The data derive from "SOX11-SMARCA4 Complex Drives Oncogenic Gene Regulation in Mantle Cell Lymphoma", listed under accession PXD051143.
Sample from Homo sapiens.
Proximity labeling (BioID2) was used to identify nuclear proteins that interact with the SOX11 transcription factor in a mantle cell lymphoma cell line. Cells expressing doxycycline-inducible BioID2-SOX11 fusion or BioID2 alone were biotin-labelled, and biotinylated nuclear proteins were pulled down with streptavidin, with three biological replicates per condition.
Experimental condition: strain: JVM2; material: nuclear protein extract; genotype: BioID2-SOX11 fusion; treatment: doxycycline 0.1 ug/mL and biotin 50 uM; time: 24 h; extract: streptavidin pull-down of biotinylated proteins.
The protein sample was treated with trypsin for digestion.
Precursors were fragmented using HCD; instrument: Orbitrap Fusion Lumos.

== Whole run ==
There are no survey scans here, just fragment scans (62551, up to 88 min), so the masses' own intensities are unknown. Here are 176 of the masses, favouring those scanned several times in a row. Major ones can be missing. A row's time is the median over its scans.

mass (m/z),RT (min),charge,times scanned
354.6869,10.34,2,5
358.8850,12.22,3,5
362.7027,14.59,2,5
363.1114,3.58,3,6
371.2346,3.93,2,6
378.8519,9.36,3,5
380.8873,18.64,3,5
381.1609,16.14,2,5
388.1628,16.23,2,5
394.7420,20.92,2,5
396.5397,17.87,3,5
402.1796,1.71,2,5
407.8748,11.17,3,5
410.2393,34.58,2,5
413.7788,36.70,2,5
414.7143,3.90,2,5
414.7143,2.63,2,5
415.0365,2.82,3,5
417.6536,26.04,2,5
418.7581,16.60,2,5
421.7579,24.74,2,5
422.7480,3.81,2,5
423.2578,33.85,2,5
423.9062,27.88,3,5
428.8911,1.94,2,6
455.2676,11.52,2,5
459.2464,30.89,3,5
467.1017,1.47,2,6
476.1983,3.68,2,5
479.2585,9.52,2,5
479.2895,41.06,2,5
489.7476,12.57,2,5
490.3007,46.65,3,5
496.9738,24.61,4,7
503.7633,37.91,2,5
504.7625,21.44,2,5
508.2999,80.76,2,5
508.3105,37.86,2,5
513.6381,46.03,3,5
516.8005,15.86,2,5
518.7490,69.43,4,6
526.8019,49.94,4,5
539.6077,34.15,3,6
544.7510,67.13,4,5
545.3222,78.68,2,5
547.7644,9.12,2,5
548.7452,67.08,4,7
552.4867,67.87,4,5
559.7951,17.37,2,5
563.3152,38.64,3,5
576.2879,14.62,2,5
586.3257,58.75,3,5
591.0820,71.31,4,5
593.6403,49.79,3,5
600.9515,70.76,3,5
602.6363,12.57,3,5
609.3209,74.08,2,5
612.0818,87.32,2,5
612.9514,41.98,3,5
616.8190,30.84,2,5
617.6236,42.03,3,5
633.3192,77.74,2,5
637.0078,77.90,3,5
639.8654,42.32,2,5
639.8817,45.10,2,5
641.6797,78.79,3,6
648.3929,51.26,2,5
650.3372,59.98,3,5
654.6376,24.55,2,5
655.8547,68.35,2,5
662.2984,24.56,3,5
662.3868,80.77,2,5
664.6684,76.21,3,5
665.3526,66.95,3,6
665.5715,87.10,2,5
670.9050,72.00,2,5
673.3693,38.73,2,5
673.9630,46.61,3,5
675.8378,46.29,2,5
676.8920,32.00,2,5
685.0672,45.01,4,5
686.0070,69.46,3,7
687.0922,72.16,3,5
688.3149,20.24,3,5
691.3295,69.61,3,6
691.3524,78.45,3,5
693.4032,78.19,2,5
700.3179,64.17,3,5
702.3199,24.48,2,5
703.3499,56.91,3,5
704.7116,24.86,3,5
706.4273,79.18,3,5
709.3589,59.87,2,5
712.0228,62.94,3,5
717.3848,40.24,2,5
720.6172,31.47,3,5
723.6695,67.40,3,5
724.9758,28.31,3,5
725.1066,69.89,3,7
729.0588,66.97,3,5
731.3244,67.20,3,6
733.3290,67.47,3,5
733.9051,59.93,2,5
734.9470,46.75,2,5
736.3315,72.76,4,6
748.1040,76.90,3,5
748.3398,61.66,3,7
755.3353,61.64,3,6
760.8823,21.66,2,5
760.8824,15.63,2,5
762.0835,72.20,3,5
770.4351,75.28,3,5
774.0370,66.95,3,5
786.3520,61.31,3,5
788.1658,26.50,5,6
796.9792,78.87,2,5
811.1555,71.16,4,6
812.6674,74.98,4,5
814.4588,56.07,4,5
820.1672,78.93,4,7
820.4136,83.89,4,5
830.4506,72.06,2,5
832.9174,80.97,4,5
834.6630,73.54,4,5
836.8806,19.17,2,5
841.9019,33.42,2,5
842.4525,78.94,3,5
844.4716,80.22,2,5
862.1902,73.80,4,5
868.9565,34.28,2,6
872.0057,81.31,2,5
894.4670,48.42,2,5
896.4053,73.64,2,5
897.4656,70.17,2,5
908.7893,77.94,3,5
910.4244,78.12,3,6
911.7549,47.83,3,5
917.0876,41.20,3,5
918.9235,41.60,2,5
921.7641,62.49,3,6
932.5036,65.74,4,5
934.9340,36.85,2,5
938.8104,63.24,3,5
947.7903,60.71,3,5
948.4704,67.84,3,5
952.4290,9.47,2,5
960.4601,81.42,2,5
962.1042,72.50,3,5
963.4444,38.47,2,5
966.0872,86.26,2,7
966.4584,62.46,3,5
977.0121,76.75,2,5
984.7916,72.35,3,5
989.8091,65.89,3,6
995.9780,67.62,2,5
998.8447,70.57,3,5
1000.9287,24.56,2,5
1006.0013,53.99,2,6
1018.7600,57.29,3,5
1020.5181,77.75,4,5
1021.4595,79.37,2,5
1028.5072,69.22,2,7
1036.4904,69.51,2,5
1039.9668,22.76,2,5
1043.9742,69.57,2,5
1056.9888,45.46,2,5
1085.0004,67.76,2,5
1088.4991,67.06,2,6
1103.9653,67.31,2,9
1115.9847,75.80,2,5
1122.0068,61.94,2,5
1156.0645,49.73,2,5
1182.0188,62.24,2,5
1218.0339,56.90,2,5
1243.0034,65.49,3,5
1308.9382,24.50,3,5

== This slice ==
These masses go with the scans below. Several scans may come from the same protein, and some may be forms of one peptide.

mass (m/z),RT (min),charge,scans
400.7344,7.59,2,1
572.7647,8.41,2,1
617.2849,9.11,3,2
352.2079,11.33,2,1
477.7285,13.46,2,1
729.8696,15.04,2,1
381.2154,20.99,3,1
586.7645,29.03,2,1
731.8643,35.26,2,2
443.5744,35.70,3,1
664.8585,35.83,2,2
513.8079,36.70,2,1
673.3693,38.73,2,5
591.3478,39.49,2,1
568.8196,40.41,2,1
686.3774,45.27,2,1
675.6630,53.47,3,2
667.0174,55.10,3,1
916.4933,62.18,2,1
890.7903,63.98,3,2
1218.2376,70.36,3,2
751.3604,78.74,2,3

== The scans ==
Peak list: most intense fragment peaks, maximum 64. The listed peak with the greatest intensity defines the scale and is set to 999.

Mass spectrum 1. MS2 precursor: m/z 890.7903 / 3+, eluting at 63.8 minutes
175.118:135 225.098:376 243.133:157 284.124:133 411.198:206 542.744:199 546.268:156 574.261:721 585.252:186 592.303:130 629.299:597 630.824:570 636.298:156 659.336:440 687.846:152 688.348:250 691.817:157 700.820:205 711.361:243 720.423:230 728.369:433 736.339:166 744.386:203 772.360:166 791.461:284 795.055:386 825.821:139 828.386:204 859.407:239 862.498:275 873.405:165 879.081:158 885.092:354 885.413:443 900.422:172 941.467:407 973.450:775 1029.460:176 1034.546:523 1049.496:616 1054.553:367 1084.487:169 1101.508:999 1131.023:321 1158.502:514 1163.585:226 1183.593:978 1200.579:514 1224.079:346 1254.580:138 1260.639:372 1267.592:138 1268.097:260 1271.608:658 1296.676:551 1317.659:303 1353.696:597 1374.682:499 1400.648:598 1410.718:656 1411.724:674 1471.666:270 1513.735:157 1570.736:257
Candidate peptides:
- [+42.0106]-ATGADVRDILELGGPEGDAASGTISKK (90%)
Source protein: DNA methyltransferase 1-associated protein 1 (DMAP1, Q9NPF5)
Assigned peaks:
ion	m/z
y7+	720.423
y8+ +A	791.461
y9+ +A	862.498
y11+ +GD	1034.546
y12+ +E	1163.585
y13+ +P	1260.639
y13++	630.824
y14+ +G	1317.659
y14++	659.336
y15+ +G	1374.682
y15++	687.846
y16++ +L	744.386
b8+	828.386
b9+ +I	941.467
b10+ +L	1054.553
b11+ +E	1183.593
b11++	592.303
b12+ +L	1296.676
b13+ +G	1353.696
b14+ +G	1410.718
int. GPE	284.124
y15++ isotope	688.348
b14+ isotope	1411.724
Another precursor seems to contribute: HSSVYPTQEELEAVQNMVSHTER (3+), giving y1+ 175.118, b2+ 225.098, b4+ 411.198, b5+ 574.261, y5+ 629.299, y6+ 728.369, b7+ 772.360, y7+ 859.407, b8+ 900.422, y8+ 973.450, b9+ 1029.460, y9+ 1101.508, b10+ 1158.502, y10+ 1200.579, y11+ 1271.608, y12+ 1400.648, b13+ 1471.666, y13+ 1513.735, b14+ 1570.736

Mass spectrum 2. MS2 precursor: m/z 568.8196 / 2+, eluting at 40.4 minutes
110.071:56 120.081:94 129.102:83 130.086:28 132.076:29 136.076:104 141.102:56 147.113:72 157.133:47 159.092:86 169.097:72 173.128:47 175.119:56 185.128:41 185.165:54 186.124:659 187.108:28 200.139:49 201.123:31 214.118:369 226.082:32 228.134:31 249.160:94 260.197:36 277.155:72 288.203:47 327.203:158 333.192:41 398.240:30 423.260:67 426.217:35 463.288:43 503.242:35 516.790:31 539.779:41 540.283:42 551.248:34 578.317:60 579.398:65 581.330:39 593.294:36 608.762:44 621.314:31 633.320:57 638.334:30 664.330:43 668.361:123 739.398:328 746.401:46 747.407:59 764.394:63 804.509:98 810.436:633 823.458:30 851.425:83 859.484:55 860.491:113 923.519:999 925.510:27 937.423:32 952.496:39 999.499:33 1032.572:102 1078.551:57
Candidate peptides:
- NVLAASSAYLK (99%)
Source protein: Hypermethylated in cancer 1 protein (HIC1, Q14526)
Assigned peaks:
ion	m/z
y1+ +K	147.113
y2+ +L	260.197
y3+ +Y	423.260
y5+ +SA	581.330
y6+ +S	668.361
y7+ +A	739.398
y8+ +A	810.436
y9+ +L	923.519
b2+ +NV	214.118
b3+ +L	327.203
b4+ +A	398.240
y1-H2O+	129.102
y1-NH3+	130.086
a2+	186.124
int. LA-CO	157.133
int. LA	185.128
int. YL-CO	249.160
int. YL	277.155
immonium Y	136.076

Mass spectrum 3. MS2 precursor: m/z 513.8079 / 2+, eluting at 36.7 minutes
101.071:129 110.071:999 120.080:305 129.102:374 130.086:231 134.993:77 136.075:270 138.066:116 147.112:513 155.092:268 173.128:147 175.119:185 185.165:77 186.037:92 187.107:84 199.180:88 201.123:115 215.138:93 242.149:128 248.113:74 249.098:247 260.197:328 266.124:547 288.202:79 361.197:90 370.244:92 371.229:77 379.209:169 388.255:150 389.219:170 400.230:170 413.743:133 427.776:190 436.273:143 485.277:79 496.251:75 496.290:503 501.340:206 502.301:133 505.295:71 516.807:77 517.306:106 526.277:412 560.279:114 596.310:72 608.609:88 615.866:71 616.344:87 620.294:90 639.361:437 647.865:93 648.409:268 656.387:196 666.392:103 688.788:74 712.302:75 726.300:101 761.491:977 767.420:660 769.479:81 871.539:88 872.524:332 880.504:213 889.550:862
Candidate peptides:
- HQLFLQLK (99%)
Source protein: G protein pathway suppressor 2 (GPS2, Q13227)
Assigned peaks:
ion	m/z
y1+ +K	147.112
y2+ +L	260.197
y3+ +Q	388.255
y4+ +L	501.340
y5+ +F	648.409
y6+ +L	761.491
y7+ +Q	889.550
b2+ +HQ	266.124
b3+ +L	379.209
b4+ +F	526.277
b5+ +L	639.361
b6+ +Q	767.420
b7+ +L	880.504
y1-H2O+	129.102
y1-NH3+	130.086
y3-H2O+	370.244
y3-NH3+	371.229
y7-NH3+	872.524
b2-H2O+	248.113
b2-NH3+	249.098
b3-H2O+	361.197
parent-NH3++	505.295
int. QL	242.149
int. QLF	389.219
int. QLFL	502.301
immonium Q	101.071
immonium H	110.071
immonium F	120.080

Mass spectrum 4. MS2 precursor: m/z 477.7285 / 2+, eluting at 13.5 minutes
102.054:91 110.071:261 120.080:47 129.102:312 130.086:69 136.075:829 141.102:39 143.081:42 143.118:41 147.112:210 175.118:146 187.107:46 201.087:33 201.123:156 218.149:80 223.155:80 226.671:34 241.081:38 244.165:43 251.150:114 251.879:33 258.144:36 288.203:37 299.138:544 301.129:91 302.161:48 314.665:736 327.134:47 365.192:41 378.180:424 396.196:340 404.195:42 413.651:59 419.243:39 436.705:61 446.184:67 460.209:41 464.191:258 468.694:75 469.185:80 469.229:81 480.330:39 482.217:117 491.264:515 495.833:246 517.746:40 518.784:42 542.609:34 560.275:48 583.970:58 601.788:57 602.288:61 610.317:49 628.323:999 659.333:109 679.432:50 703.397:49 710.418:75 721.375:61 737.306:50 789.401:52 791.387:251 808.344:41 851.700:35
Candidate peptides:
- YYHIC[+57.0215]AK (99%)
Source protein: DNA methyltransferase 1-associated protein 1 (DMAP1, Q9NPF5)
Assigned peaks:
ion	m/z
y1+ +K	147.112
y2+ +A	218.149
y3+ +C[+57.0215]	378.180
y4+ +I	491.264
y5+ +H	628.323
y5++	314.665
y6+ +Y	791.387
y6++	396.196
b2+ +YY	327.134
b3+ +H	464.191
b5+ +IC[+57.0215]	737.306
b6+ +A	808.344
y1-H2O+	129.102
y1-NH3+	130.086
y2-NH3+	201.123
b3-H2O+	446.184
a2+	299.138
int. HI-CO	223.155
int. HI	251.150
int. YH	301.129
int. HIC[+57.0215]A	482.217
immonium H	110.071
immonium Y	136.075

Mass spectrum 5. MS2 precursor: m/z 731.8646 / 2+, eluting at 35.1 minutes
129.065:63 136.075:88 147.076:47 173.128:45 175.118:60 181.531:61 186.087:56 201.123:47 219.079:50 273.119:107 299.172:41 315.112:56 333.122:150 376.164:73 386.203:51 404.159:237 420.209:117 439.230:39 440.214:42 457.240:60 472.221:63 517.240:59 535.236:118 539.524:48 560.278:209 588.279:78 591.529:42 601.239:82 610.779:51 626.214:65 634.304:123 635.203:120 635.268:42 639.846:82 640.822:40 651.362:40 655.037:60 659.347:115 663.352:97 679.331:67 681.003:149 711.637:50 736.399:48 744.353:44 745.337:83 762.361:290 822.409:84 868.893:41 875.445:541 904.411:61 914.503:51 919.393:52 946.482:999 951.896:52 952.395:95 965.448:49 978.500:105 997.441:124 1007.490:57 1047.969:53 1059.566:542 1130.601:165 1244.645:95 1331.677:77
Candidate peptides:
- MSNALAIQVDSEGK (99%)
Source protein: SNW domain-containing protein 1 (SNW1, Q13573)
Assigned peaks:
ion	m/z
y4+	420.209
y5+ +D	535.236
y6+ +V	634.304
y7+ +Q	762.361
y8+ +I	875.445
y9+ +A	946.482
y10+ +L	1059.566
y11+ +A	1130.601
y12+ +N	1244.645
y13+ +S	1331.677
b2+ +MS	219.079
b3+ +N	333.122
b4+ +A	404.159
b5+ +L	517.240
b6+ +A	588.279
y7-H2O+	744.353
y7-NH3+	745.337
b3-H2O+	315.112
a4+	376.164
int. NA	186.087
int. SNA	273.119
int. NAL	299.172
int. SNAL	386.203

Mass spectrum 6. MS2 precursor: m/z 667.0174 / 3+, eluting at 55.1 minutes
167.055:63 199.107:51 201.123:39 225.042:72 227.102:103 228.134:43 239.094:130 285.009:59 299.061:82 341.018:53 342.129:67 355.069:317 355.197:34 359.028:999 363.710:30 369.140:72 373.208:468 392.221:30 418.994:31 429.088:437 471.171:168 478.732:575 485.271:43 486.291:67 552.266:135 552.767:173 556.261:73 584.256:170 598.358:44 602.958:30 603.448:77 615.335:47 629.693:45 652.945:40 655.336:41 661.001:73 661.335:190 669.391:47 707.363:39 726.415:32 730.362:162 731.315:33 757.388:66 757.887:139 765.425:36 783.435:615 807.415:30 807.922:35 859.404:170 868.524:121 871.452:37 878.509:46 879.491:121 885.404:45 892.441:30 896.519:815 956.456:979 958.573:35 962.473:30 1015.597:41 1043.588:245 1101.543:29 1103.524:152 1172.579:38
Candidate peptides:
- KLQDLAGGIFPEDEIPEK (99%)
Source protein: Ribosomal RNA processing protein 1 homolog A (RRP1, P56182)
Assigned peaks:
ion	m/z
y3+ +PEK	373.208
y4+ +I	486.291
y5+ +E	615.335
y6+ +D	730.362
y7+ +E	859.404
y8+ +P	956.456
y8++	478.732
y9+ +F	1103.524
y9++	552.266
y14++	757.887
b4+	485.271
b5+ +L	598.358
b6+ +A	669.391
b7+ +G	726.415
b7++	363.710
b8+ +G	783.435
b8++	392.221
b9+ +I	896.519
b10+ +F	1043.588
y3-H2O+	355.197
b8-H2O+	765.425
b9-H2O+	878.509
b9-NH3+	879.491
a9+	868.524
a10+	1015.597
parent-NH3+++	661.335
int. PE-CO	199.107
int. PE	227.102
int. GGI	228.134
int. PED	342.129
int. PEDE	471.171
int. PEDEI	584.256
y9++ isotope	552.767

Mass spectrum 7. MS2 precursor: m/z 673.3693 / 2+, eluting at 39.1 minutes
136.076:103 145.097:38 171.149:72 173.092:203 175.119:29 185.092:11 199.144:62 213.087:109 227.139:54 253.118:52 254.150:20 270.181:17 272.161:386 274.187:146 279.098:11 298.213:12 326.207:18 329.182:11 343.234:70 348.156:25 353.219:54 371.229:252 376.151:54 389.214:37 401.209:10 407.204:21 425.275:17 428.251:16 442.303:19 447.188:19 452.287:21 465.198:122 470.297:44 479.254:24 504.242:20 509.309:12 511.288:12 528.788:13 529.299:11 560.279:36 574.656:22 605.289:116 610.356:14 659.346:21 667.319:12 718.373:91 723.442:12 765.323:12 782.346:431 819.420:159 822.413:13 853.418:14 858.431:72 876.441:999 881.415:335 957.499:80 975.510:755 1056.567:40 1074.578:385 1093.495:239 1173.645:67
Candidate peptides:
- TAVVVGTITDDVR (99%)
Source protein: Large ribosomal subunit protein eL18 (RPL18, Q07020)
Assigned peaks:
ion	m/z
y1+ +R	175.119
y2+ +V	274.187
y3+ +D	389.214
y4+ +D	504.242
y5+ +T	605.289
y6+ +I	718.373
y7+ +T	819.420
y8+ +G	876.441
y9+ +V	975.510
y10+ +V	1074.578
y11+ +V	1173.645
b2+ +TA	173.092
b3+ +V	272.161
b4+ +V	371.229
b5+ +V	470.297
y7-H2O++	401.209
y8-H2O+	858.431
y9-H2O+	957.499
y9-H2O++	479.254
y10-H2O+	1056.567
y10-H2O++	528.788
b3-H2O+	254.150
b4-H2O+	353.219
b5-H2O+	452.287
b6-H2O+	509.309
b7-H2O+	610.356
b8-H2O+	723.442
a2+	145.097
a4+	343.234
a5+	442.303
int. VV-CO	171.149
int. VV	199.144
int. AVV	270.181
int. VVV	298.213

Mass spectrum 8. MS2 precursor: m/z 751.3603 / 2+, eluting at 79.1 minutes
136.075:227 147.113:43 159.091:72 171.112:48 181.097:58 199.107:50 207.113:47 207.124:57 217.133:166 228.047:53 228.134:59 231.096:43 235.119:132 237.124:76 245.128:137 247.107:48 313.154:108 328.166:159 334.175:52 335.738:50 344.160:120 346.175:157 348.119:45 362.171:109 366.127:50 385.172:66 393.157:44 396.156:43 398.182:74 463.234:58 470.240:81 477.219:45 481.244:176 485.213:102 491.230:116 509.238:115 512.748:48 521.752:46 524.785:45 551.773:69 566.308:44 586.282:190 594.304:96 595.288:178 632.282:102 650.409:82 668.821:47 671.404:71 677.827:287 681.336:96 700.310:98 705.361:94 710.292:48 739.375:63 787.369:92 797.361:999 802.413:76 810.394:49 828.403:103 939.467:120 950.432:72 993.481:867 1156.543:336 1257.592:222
Candidate peptides:
- FPTYPVPHYSFF (99%)
Source protein: Spermatid perinuclear RNA-binding protein (STRBP, Q96SI9)
Assigned peaks:
ion	m/z
y2+ +FF	313.154
y5+ +HYS	700.310
y6+ +P	797.361
y8+ +PV	993.481
y9+ +Y	1156.543
y10+ +T	1257.592
y11++ +P	677.827
b2+ +FP	245.128
b3+ +T	346.175
b4+ +Y	509.238
b6+ +PV	705.361
b7+ +P	802.413
b8+ +H	939.467
b8++	470.240
b9++ +Y	551.773
b10++ +S	595.288
b11++ +F	668.821
b3-H2O+	328.166
b4-H2O+	491.230
b10-H2O++	586.282
a2+	217.133
a4+	481.244
int. PT-CO	171.112
int. PT-H2O	181.097
int. PT	199.107
int. PH-CO	207.124
int. PH	235.119
int. PTY-H2O	344.160
int. PTY	362.171
int. PHY	398.182
int. PHYS	485.213
int. PVPHY	594.304
int. PHYSF	632.282
int. PVPHYS	681.336
immonium Y	136.075

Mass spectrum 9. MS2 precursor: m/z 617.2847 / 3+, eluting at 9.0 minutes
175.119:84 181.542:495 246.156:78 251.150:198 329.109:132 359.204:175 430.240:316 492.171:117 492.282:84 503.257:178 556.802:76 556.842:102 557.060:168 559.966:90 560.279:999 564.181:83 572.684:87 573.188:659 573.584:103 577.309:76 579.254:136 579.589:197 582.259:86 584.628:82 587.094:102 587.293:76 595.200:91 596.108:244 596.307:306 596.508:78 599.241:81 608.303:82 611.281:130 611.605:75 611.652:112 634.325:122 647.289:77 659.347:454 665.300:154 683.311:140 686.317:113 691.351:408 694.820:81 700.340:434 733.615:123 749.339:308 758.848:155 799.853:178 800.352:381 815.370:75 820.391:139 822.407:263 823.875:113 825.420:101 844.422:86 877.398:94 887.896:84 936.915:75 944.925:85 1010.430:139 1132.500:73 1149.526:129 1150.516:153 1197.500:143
Candidate peptides:
- IHSGEKPYEC[+57.0215]QVC[+57.0215]GGK at M+1 (35%)
Source protein: Hypermethylated in cancer 1 protein (HIC1, Q14526), if the peptide is right
Assigned peaks:
ion	m/z
y10+	1197.500
y14++	799.853
y15+++ +H	579.254
b2+ +IH	251.150
b11++	665.300
b6-H2O+	634.325
parent-NH3+++	611.281
y15+++ isotope	579.589
y14++ isotope	800.352

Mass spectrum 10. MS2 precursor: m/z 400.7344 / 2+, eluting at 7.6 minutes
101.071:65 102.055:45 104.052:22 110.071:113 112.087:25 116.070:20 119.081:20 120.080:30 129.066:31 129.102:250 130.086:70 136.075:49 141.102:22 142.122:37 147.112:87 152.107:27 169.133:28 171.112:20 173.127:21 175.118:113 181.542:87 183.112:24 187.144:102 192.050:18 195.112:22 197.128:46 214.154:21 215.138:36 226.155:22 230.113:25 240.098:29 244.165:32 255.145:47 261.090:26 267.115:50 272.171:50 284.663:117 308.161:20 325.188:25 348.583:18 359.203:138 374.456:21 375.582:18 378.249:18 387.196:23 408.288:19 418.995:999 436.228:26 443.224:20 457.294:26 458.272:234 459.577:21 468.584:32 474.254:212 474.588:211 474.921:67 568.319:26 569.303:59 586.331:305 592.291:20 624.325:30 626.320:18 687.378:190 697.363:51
Candidate peptides:
- LTQVSPR (99%)
Source protein: Pre-mRNA-splicing factor CWC22 homolog (CWC22, Q9HCG8)
Assigned peaks:
ion	m/z
y1+ +R	175.118
y2+ +P	272.171
y3+ +S	359.203
y4+ +V	458.272
y5+ +Q	586.331
y6+ +T	687.378
b2+ +LT	215.138
y2-NH3+	255.145
y5-H2O+	568.319
y5-NH3+	569.303
y5-H2O++	284.663
b2-H2O+	197.128
b3-H2O+	325.188
a2+	187.144
immonium Q	101.071
immonium R-NH3	112.087

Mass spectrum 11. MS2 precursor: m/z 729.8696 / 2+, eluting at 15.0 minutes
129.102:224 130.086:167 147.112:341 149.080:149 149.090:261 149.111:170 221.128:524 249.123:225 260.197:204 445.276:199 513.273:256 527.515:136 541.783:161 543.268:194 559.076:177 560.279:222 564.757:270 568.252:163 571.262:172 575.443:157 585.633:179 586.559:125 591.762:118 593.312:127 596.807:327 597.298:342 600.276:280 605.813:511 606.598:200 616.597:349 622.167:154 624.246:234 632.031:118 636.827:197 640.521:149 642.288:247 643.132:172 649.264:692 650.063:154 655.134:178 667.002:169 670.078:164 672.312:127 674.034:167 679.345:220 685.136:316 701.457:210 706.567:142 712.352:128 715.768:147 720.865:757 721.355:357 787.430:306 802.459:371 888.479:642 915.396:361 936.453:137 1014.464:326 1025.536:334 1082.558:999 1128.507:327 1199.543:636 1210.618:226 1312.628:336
Candidate peptides:
- TFQGHTNEVNAIK (99%)
Source protein: F-box-like/WD repeat-containing protein TBL1XR1 (TBL1XR1, Q9BZK7) (or a close relative)
Assigned peaks:
ion	m/z
y1+ +K	147.112
y2+ +I	260.197
y4+ +NA	445.276
y7+ +NEV	787.430
y8+ +T	888.479
y9+ +H	1025.536
y9++	513.273
y10+ +G	1082.558
y10++	541.783
y11+ +Q	1210.618
y11++	605.813
y12++ +F	679.345
b2+ +TF	249.123
b5+ +QGH	571.262
b6+ +T	672.312
b8+ +NE	915.396
b9+ +V	1014.464
b10+ +N	1128.507
b10++	564.757
b11+ +A	1199.543
b11++	600.276
b12+ +I	1312.628
y1-H2O+	129.102
y1-NH3+	130.086
y11-H2O++	596.807
y11-NH3++	597.298
b11-NH3++	591.762
a2+	221.128
a5+	543.268
parent-H2O++	720.865
parent-NH3++	721.355

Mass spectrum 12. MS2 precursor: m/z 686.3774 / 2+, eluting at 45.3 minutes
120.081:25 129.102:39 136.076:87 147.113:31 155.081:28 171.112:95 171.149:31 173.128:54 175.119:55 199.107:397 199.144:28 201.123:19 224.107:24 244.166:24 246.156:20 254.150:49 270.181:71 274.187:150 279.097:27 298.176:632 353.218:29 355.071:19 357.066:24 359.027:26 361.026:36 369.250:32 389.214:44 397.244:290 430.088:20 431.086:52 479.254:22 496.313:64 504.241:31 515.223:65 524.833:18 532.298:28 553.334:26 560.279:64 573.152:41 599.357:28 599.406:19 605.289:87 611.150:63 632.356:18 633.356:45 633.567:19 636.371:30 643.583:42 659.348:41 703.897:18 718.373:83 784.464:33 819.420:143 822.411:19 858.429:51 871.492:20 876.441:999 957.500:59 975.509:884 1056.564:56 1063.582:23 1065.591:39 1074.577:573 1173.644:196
Against scan 7, this peptide measures about 26.02 Da heavier. The peaks in common include that scan's y4+, y5+, y6+, y7+, y8+, y9+, y10+ and y11+. Moved by the same mass: scan 7's b2+ to 199.107, b3+ to 298.176, b4+ to 397.244, b5+ to 496.313.
Candidate peptides:
- [+26.0157]-TAVVVGTITDDVR (85%)
Source protein: Large ribosomal subunit protein eL18 (RPL18, Q07020)
Assigned peaks:
ion	m/z
y1+ +R	175.119
y2+ +V	274.187
y3+ +D	389.214
y4+ +D	504.241
y5+ +T	605.289
y6+ +I	718.373
y7+ +T	819.420
y8+ +G	876.441
y9+ +V	975.509
y10+ +V	1074.577
y11+ +V	1173.644
b2+ +[+26.0157]-TA	199.107
b3+ +V	298.176
b4+ +V	397.244
b5+ +V	496.313
b6+ +G	553.334
y8-H2O+	858.429
y9-H2O+	957.500
y9-H2O++	479.254
y10-H2O+	1056.564
b7-H2O+	636.371
a2+	171.112
a3+	270.181
a4+	369.250
int. VV-CO	171.149
int. VV	199.144

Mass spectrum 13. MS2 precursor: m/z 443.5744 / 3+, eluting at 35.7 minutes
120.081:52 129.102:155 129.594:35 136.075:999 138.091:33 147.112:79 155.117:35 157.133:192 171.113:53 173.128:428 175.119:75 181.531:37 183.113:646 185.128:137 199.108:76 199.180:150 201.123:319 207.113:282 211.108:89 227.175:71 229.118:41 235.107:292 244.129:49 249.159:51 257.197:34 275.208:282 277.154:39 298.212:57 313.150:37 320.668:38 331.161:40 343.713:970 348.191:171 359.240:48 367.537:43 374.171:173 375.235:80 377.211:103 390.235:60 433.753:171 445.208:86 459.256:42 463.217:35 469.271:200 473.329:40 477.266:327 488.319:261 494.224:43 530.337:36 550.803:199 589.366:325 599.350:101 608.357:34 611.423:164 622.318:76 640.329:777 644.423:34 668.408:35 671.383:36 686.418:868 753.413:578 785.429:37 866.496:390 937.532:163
Candidate peptides:
- EVYALLYSDKK (99%)
Source protein: DNA methyltransferase 1-associated protein 1 (DMAP1, Q9NPF5)
Assigned peaks:
ion	m/z
y1+ +K	147.112
y2+ +K	275.208
y3+ +D	390.235
y4+ +S	477.266
y5+ +Y	640.329
y5++	320.668
y6+ +L	753.413
y6++	377.211
y7+ +L	866.496
y7++	433.753
y8+ +A	937.532
y8++	469.271
y9++ +Y	550.803
y9+++	367.537
b2+ +EV	229.118
b4+ +YA	463.217
y1-H2O+	129.102
y2-H2O+	257.197
y2-NH3++	129.594
y4-H2O+	459.256
y5-H2O+	622.318
b2-H2O+	211.108
b3-H2O+	374.171
b4-H2O+	445.208
a2+	201.123
int. AL-CO	157.133
int. AL	185.128
int. LL-CO	199.180
int. YA-CO	207.113
int. LL	227.175
int. YA	235.107
int. DK	244.129
int. LY-CO	249.159
int. LY	277.154
int. ALL	298.212
int. SDK-H2O	313.150
int. SDK	331.161
int. YAL	348.191
int. YSDK	494.224
immonium Y	136.075
Another precursor seems to contribute: SIPTLISR (2+), giving y1+ 175.119, y3+ 375.235, y4+ 488.319, y5+ 589.366, y6+ 686.418

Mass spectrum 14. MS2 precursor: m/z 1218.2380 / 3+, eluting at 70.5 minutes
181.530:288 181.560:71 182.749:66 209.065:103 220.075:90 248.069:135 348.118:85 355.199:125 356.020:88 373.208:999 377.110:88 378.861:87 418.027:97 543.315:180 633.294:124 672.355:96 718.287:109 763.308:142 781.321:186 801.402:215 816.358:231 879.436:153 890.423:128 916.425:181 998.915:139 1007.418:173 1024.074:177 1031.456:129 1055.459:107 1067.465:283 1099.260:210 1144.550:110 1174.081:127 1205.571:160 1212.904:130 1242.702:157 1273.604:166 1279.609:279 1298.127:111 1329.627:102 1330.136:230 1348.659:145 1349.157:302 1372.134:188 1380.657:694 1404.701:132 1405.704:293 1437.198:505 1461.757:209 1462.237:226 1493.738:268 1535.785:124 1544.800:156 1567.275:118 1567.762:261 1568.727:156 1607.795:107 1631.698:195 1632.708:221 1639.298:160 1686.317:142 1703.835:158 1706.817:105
Candidate peptides:
- C[+57.0215]SEGSFLLTTFPRPVTVEPM[+15.9949]DQLDDEEGLPEK (90%)
Source protein: Non-POU domain-containing octamer-binding protein (NONO, Q15233)
Assigned peaks:
ion	m/z
y3+ +PEK	373.208
y5+ +GL	543.315
y6+ +E	672.355
y7+ +E	801.402
y8+ +D	916.425
y9+ +D	1031.456
y10+ +L	1144.550
y14+	1631.698
y14++	816.358
y21++	1205.571
y23++ +TF	1329.627
b2+ +C[+57.0215]S	248.069
b3+ +E	377.110
b7+	781.321
y3-H2O+	355.199
b7-H2O+	763.308
a2+	220.075
y23++ isotope	1330.136
y14+ isotope	1632.708

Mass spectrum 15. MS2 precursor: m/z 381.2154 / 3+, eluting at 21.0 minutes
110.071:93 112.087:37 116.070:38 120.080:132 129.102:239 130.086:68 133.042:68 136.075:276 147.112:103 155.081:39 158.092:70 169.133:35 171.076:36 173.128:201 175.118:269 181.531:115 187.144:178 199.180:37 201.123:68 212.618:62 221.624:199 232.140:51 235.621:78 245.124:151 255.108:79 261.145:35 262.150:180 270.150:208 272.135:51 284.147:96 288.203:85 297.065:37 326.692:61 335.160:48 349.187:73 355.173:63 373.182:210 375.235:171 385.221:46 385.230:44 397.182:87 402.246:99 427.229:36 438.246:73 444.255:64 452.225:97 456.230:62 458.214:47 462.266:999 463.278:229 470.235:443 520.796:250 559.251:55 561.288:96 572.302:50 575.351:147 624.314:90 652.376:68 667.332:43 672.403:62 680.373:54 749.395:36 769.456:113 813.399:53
Candidate peptides:
- TN[+0.9840]RPPLSLSR (99%)
Source protein: Large ribosomal subunit protein eL18 (RPL18, Q07020)
Assigned peaks:
ion	m/z
y1+ +R	175.118
y2+ +S	262.150
y3+ +L	375.235
y4+ +S	462.266
y5+ +L	575.351
y6+ +P	672.403
y7+ +P	769.456
y7++	385.230
y8++ +R	463.278
y9++ +N[+0.9840]	520.796
b3+ +TN[+0.9840]R	373.182
b4+ +P	470.235
b4++	235.621
b5++ +P	284.147
b6+ +L	680.373
y1-NH3+	158.092
y2-NH3+	245.124
y4-H2O+	444.255
b3-H2O+	355.173
b4-H2O+	452.225
b7-H2O+	749.395
a6+	652.376
int. LS-CO	173.128
int. LS	201.123
int. N[+0.9840]R	272.135
immonium R-NH3	112.087

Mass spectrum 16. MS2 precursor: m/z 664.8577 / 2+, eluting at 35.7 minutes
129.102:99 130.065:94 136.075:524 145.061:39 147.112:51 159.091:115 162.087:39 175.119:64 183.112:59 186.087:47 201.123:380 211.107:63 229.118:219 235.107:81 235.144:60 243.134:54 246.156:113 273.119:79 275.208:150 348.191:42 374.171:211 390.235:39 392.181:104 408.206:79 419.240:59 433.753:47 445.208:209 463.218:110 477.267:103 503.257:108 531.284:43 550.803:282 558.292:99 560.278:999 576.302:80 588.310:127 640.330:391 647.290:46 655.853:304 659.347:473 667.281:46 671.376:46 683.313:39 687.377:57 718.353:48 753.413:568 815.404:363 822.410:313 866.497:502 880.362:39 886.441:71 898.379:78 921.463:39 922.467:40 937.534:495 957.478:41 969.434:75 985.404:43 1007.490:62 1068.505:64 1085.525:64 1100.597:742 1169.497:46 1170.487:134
The same neutral mass as scan 13, at another charge and at about the same time. The peaks in common include scan 13's y3+, y4+, y5+, y6+, y7+, y7++, y8+ and y9++.
Candidate peptides:
- EVYALLYSDKK (99%)
Source protein: DNA methyltransferase 1-associated protein 1 (DMAP1, Q9NPF5)
Assigned peaks:
ion	m/z
y1+ +K	147.112
y2+ +K	275.208
y3+ +D	390.235
y4+ +S	477.267
y5+ +Y	640.330
y6+ +L	753.413
y7+ +L	866.497
y7++	433.753
y8+ +A	937.534
y9+ +Y	1100.597
y9++	550.803
b2+ +EV	229.118
b3+ +Y	392.181
b4+ +A	463.218
b5+ +L	576.302
y1-H2O+	129.102
b2-H2O+	211.107
b3-H2O+	374.171
b4-H2O+	445.208
b5-H2O+	558.292
b6-H2O+	671.376
b8-H2O+	921.463
a2+	201.123
parent-H2O++	655.853
int. YA	235.107
int. YAL	348.191
immonium Y	136.075
b8-H2O+ isotope	922.467

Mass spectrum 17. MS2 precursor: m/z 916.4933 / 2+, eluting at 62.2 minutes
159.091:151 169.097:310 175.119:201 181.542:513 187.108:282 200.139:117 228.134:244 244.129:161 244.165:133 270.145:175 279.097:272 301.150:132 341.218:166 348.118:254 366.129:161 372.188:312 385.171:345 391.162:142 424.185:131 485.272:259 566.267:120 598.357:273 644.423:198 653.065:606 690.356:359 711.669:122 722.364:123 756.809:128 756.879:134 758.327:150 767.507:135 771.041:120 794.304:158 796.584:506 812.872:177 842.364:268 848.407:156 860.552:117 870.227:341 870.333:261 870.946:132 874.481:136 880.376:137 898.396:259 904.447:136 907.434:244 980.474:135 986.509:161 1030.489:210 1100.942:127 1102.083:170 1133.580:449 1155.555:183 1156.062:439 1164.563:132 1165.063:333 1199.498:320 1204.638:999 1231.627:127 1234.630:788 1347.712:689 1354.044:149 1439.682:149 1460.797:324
Candidate peptides:
- AGGK[+58.0055]ILTFDQLALDSPK (35%)
Source protein: Large ribosomal subunit protein eL18 (RPL18, Q07020), if the peptide is right
Assigned peaks:
ion	m/z
y2+ +PK	244.165
y9+	986.509
y10+ +F	1133.580
y11+ +T	1234.630
y12+ +L	1347.712
y13+ +I	1460.797
b4+	372.188
b5+ +I	485.272
b6+ +L	598.357
int. GGK[+58.0055]	301.150
int. FDQ	391.162

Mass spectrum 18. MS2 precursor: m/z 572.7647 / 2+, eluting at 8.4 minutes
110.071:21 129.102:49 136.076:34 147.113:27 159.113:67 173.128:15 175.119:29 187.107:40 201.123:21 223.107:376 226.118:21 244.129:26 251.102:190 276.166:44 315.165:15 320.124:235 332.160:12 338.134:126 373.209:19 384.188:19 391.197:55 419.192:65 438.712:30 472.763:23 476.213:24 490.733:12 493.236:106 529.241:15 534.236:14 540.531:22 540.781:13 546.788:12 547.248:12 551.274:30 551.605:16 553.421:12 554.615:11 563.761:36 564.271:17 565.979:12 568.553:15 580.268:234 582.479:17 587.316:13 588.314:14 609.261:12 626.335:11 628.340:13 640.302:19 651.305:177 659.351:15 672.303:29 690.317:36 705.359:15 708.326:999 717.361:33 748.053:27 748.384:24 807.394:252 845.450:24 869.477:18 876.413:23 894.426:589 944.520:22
Candidate peptides:
- SYSVGASGSSSR (99%)
Source protein: Cleavage and polyadenylation specificity factor subunit 7 (CPSF7, Q8N684)
Assigned peaks:
ion	m/z
y1+ +R	175.119
y5+	493.236
y6+ +S	580.268
y7+ +A	651.305
y8+ +G	708.326
y9+ +V	807.394
y10+ +S	894.426
b2+ +SY	251.102
b3+ +S	338.134
y8-H2O+	690.317
y10-H2O+	876.413
y10-H2O++	438.712
b3-H2O+	320.124
b4-H2O+	419.192
b5-H2O+	476.213
b6-H2O+	547.248
a2+	223.107
parent-H2O++	563.761
int. SV-CO	159.113
int. SV	187.107
int. SVG-H2O	226.118
int. SVG	244.129
int. SVGA	315.165
immonium Y	136.076

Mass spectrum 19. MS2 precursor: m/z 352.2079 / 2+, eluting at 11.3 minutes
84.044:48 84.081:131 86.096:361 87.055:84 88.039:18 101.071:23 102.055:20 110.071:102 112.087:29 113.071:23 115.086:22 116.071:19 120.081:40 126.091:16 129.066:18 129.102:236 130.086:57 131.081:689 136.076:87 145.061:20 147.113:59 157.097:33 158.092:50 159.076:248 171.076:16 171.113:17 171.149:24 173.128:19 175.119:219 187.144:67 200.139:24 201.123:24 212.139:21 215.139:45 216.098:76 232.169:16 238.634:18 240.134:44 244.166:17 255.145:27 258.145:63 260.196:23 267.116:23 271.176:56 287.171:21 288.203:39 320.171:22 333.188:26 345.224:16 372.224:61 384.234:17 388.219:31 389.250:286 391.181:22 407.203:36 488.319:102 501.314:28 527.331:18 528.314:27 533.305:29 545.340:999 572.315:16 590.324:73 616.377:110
Candidate peptides:
- SAGVTLR (99%)
Source protein: DNA methyltransferase 1-associated protein 1 (DMAP1, Q9NPF5)
Assigned peaks:
ion	m/z
y1+ +R	175.119
y2+ +L	288.203
y3+ +T	389.250
y4+ +V	488.319
y5+ +G	545.340
y6+ +A	616.377
b2+ +SA	159.076
b3+ +G	216.098
y1-NH3+	158.092
y2-NH3+	271.176
y3-NH3+	372.224
y5-H2O+	527.331
y5-NH3+	528.314
a2+	131.081
int. AG-CO	101.071
int. AG	129.066
int. GV-CO	129.102
int. GV	157.097
int. VT-CO	173.128
int. TL-CO	187.144
int. VT	201.123
int. TL	215.139
int. GVT-H2O	240.134
int. GVT	258.145
immonium L/I	86.096
immonium R-NH3	112.087

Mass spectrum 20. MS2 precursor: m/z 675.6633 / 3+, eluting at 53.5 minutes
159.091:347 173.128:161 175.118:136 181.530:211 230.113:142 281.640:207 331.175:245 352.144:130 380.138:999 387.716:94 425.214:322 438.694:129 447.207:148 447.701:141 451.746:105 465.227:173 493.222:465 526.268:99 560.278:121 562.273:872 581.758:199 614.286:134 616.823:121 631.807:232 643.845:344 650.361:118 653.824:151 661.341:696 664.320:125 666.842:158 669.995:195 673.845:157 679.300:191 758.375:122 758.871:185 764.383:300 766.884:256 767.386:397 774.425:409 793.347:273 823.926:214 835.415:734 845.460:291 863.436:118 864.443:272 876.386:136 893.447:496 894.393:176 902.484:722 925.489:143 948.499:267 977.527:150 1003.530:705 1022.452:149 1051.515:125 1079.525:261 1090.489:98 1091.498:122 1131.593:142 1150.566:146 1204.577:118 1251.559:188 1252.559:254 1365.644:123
Candidate peptides:
- C[+39.9949]VHIWNTQTGALVHSYR (70%)
Source protein: F-box-like/WD repeat-containing protein TBL1XR1 (TBL1XR1, Q9BZK7), if the peptide is right
Assigned peaks:
ion	m/z
y1+ +R	175.118
y3+ +SY	425.214
y4+ +H	562.273
y4++	281.640
y5+ +V	661.341
y5++	331.175
y6+ +L	774.425
y6++	387.716
y7+ +A	845.460
y8+ +G	902.484
y8++	451.746
y9+ +T	1003.530
y10+ +Q	1131.593
y11++ +T	616.823
y12++ +N	673.845
y13++ +W	766.884
b3+ +C[+39.9949]VH	380.138
b4+ +I	493.222
b5+ +W	679.300
b6+ +N	793.347
b7+ +T	894.393
b7++	447.701
b8+ +Q	1022.452
b11+ +TGA	1251.559
y13-NH3++	758.375
b7-H2O+	876.386
b7-H2O++	438.694
b10-H2O++	581.758
a3+	352.144
a4+	465.227
int. TQ	230.113
immonium W	159.091
y13-NH3++ isotope	758.871
y13++ isotope	767.386
b11+ isotope	1252.559

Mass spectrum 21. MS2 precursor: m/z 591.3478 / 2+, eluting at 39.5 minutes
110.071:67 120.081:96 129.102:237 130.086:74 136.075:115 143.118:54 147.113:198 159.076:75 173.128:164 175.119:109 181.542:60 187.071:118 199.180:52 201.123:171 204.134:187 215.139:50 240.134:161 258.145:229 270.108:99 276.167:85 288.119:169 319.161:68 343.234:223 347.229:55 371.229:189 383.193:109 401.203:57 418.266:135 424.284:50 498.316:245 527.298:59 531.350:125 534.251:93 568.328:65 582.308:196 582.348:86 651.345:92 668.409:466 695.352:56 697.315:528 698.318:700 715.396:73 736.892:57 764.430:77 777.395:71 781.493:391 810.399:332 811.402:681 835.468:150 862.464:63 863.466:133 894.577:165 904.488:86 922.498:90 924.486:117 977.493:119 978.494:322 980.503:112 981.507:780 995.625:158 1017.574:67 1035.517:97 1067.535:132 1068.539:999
Candidate peptides:
- GETLLHIASIK (99%)
Source protein: BRCA1-associated RING domain protein 1 (BARD1, Q99728)
Assigned peaks:
ion	m/z
y1+ +K	147.113
y3+ +SI	347.229
y4+ +A	418.266
y5+ +I	531.350
y6+ +H	668.409
y7+ +L	781.493
y8+ +L	894.577
y9+ +T	995.625
y9++	498.316
b2+ +GE	187.071
b3+ +T	288.119
b4+ +L	401.203
b6+ +LH	651.345
b7+ +I	764.430
b8+ +A	835.468
b9+ +S	922.498
y1-H2O+	129.102
y1-NH3+	130.086
b3-H2O+	270.108
b4-H2O+	383.193
b9-H2O+	904.488
b10-H2O+	1017.574
a2+	159.076
parent-H2O++	582.348
immonium H	110.071
Another precursor seems to contribute: ISGLIYEETR (2+), giving y1+ 175.119, b2+ 201.123, b3+ 258.145, y2+ 276.167, b4+ 371.229, y4+ 534.251, y5+ 697.315, y6+ 810.399, y8+ 980.503, y9+ 1067.535

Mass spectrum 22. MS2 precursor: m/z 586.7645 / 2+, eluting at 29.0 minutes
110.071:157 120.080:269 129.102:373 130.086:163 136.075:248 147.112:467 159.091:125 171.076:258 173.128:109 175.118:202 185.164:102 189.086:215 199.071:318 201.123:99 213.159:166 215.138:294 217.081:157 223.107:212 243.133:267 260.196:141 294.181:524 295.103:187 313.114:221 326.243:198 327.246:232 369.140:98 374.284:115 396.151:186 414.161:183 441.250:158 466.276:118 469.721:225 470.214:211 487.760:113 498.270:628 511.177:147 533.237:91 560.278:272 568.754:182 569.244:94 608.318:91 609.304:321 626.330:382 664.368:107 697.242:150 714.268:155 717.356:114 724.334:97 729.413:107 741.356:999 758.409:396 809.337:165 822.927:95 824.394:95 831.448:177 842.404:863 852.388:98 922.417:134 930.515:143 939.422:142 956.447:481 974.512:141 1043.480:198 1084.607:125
Candidate peptides:
- ESNTDQGFFK (99%)
Source protein: Chromobox protein homolog 8 (CBX8, Q9HC52)
Assigned peaks:
ion	m/z
y1+ +K	147.112
y2+ +F	294.181
y3+ +F	441.250
y4+ +G	498.270
y5+ +Q	626.330
y6+ +D	741.356
y7+ +T	842.404
y8+ +N	956.447
y9+ +S	1043.480
b2+ +ES	217.081
y1-H2O+	129.102
y1-NH3+	130.086
y5-NH3+	609.304
y6-NH3+	724.334
y7-H2O+	824.394
y8-NH3+	939.422
y8-H2O++	469.721
y8-NH3++	470.214
b2-H2O+	199.071
b3-H2O+	313.114
b4-H2O+	414.161
b7-H2O+	714.268
a2+	189.086
immonium F	120.080

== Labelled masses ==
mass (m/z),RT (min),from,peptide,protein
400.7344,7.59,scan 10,LTQVSPR,CWC22
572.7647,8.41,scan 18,SYSVGASGSSSR,CPSF7
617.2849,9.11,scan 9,IHSGEKPYEC[+57.0215]QVC[+57.0215]GGK at M+1 (only a guess),"HIC1, if the peptide is right"
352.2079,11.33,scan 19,SAGVTLR,DMAP1
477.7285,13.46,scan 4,YYHIC[+57.0215]AK,DMAP1
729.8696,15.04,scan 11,TFQGHTNEVNAIK,TBL1XR1 (or a close relative)
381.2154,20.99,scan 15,TN[+0.9840]RPPLSLSR,RPL18
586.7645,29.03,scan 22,ESNTDQGFFK,CBX8
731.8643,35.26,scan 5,MSNALAIQVDSEGK,SNW1
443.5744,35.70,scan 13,EVYALLYSDKK,DMAP1
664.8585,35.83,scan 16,EVYALLYSDKK,DMAP1
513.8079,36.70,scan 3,HQLFLQLK,GPS2
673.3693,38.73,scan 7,TAVVVGTITDDVR,RPL18
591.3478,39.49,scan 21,GETLLHIASIK,BARD1
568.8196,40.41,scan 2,NVLAASSAYLK,HIC1
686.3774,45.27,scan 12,[+26.0157]-TAVVVGTITDDVR,RPL18
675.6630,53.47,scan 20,C[+39.9949]VHIWNTQTGALVHSYR (uncertain),"TBL1XR1, if the peptide is right"
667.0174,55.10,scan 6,KLQDLAGGIFPEDEIPEK,RRP1
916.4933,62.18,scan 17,AGGK[+58.0055]ILTFDQLALDSPK (only a guess),"RPL18, if the peptide is right"
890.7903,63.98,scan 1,[+42.0106]-ATGADVRDILELGGPEGDAASGTISKK,DMAP1
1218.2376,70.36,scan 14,C[+57.0215]SEGSFLLTTFPRPVTVEPM[+15.9949]DQLDDEEGLPEK,NONO
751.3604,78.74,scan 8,FPTYPVPHYSFF,STRBP

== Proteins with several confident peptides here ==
- Scans 1, 4, 13, 16 and 19: 4 peptides of DNA methyltransferase 1-associated protein 1 (DMAP1, Q9NPF5). These scans cover residues 2-28, 56-66, 195-201 and 317-323 of its 467 residues.
- Scans 7, 12 and 15: 2 peptides of Large ribosomal subunit protein eL18 (RPL18, Q07020). These scans cover residues 56-65 and 79-91 of its 188 residues. Scan 17 may belong here too.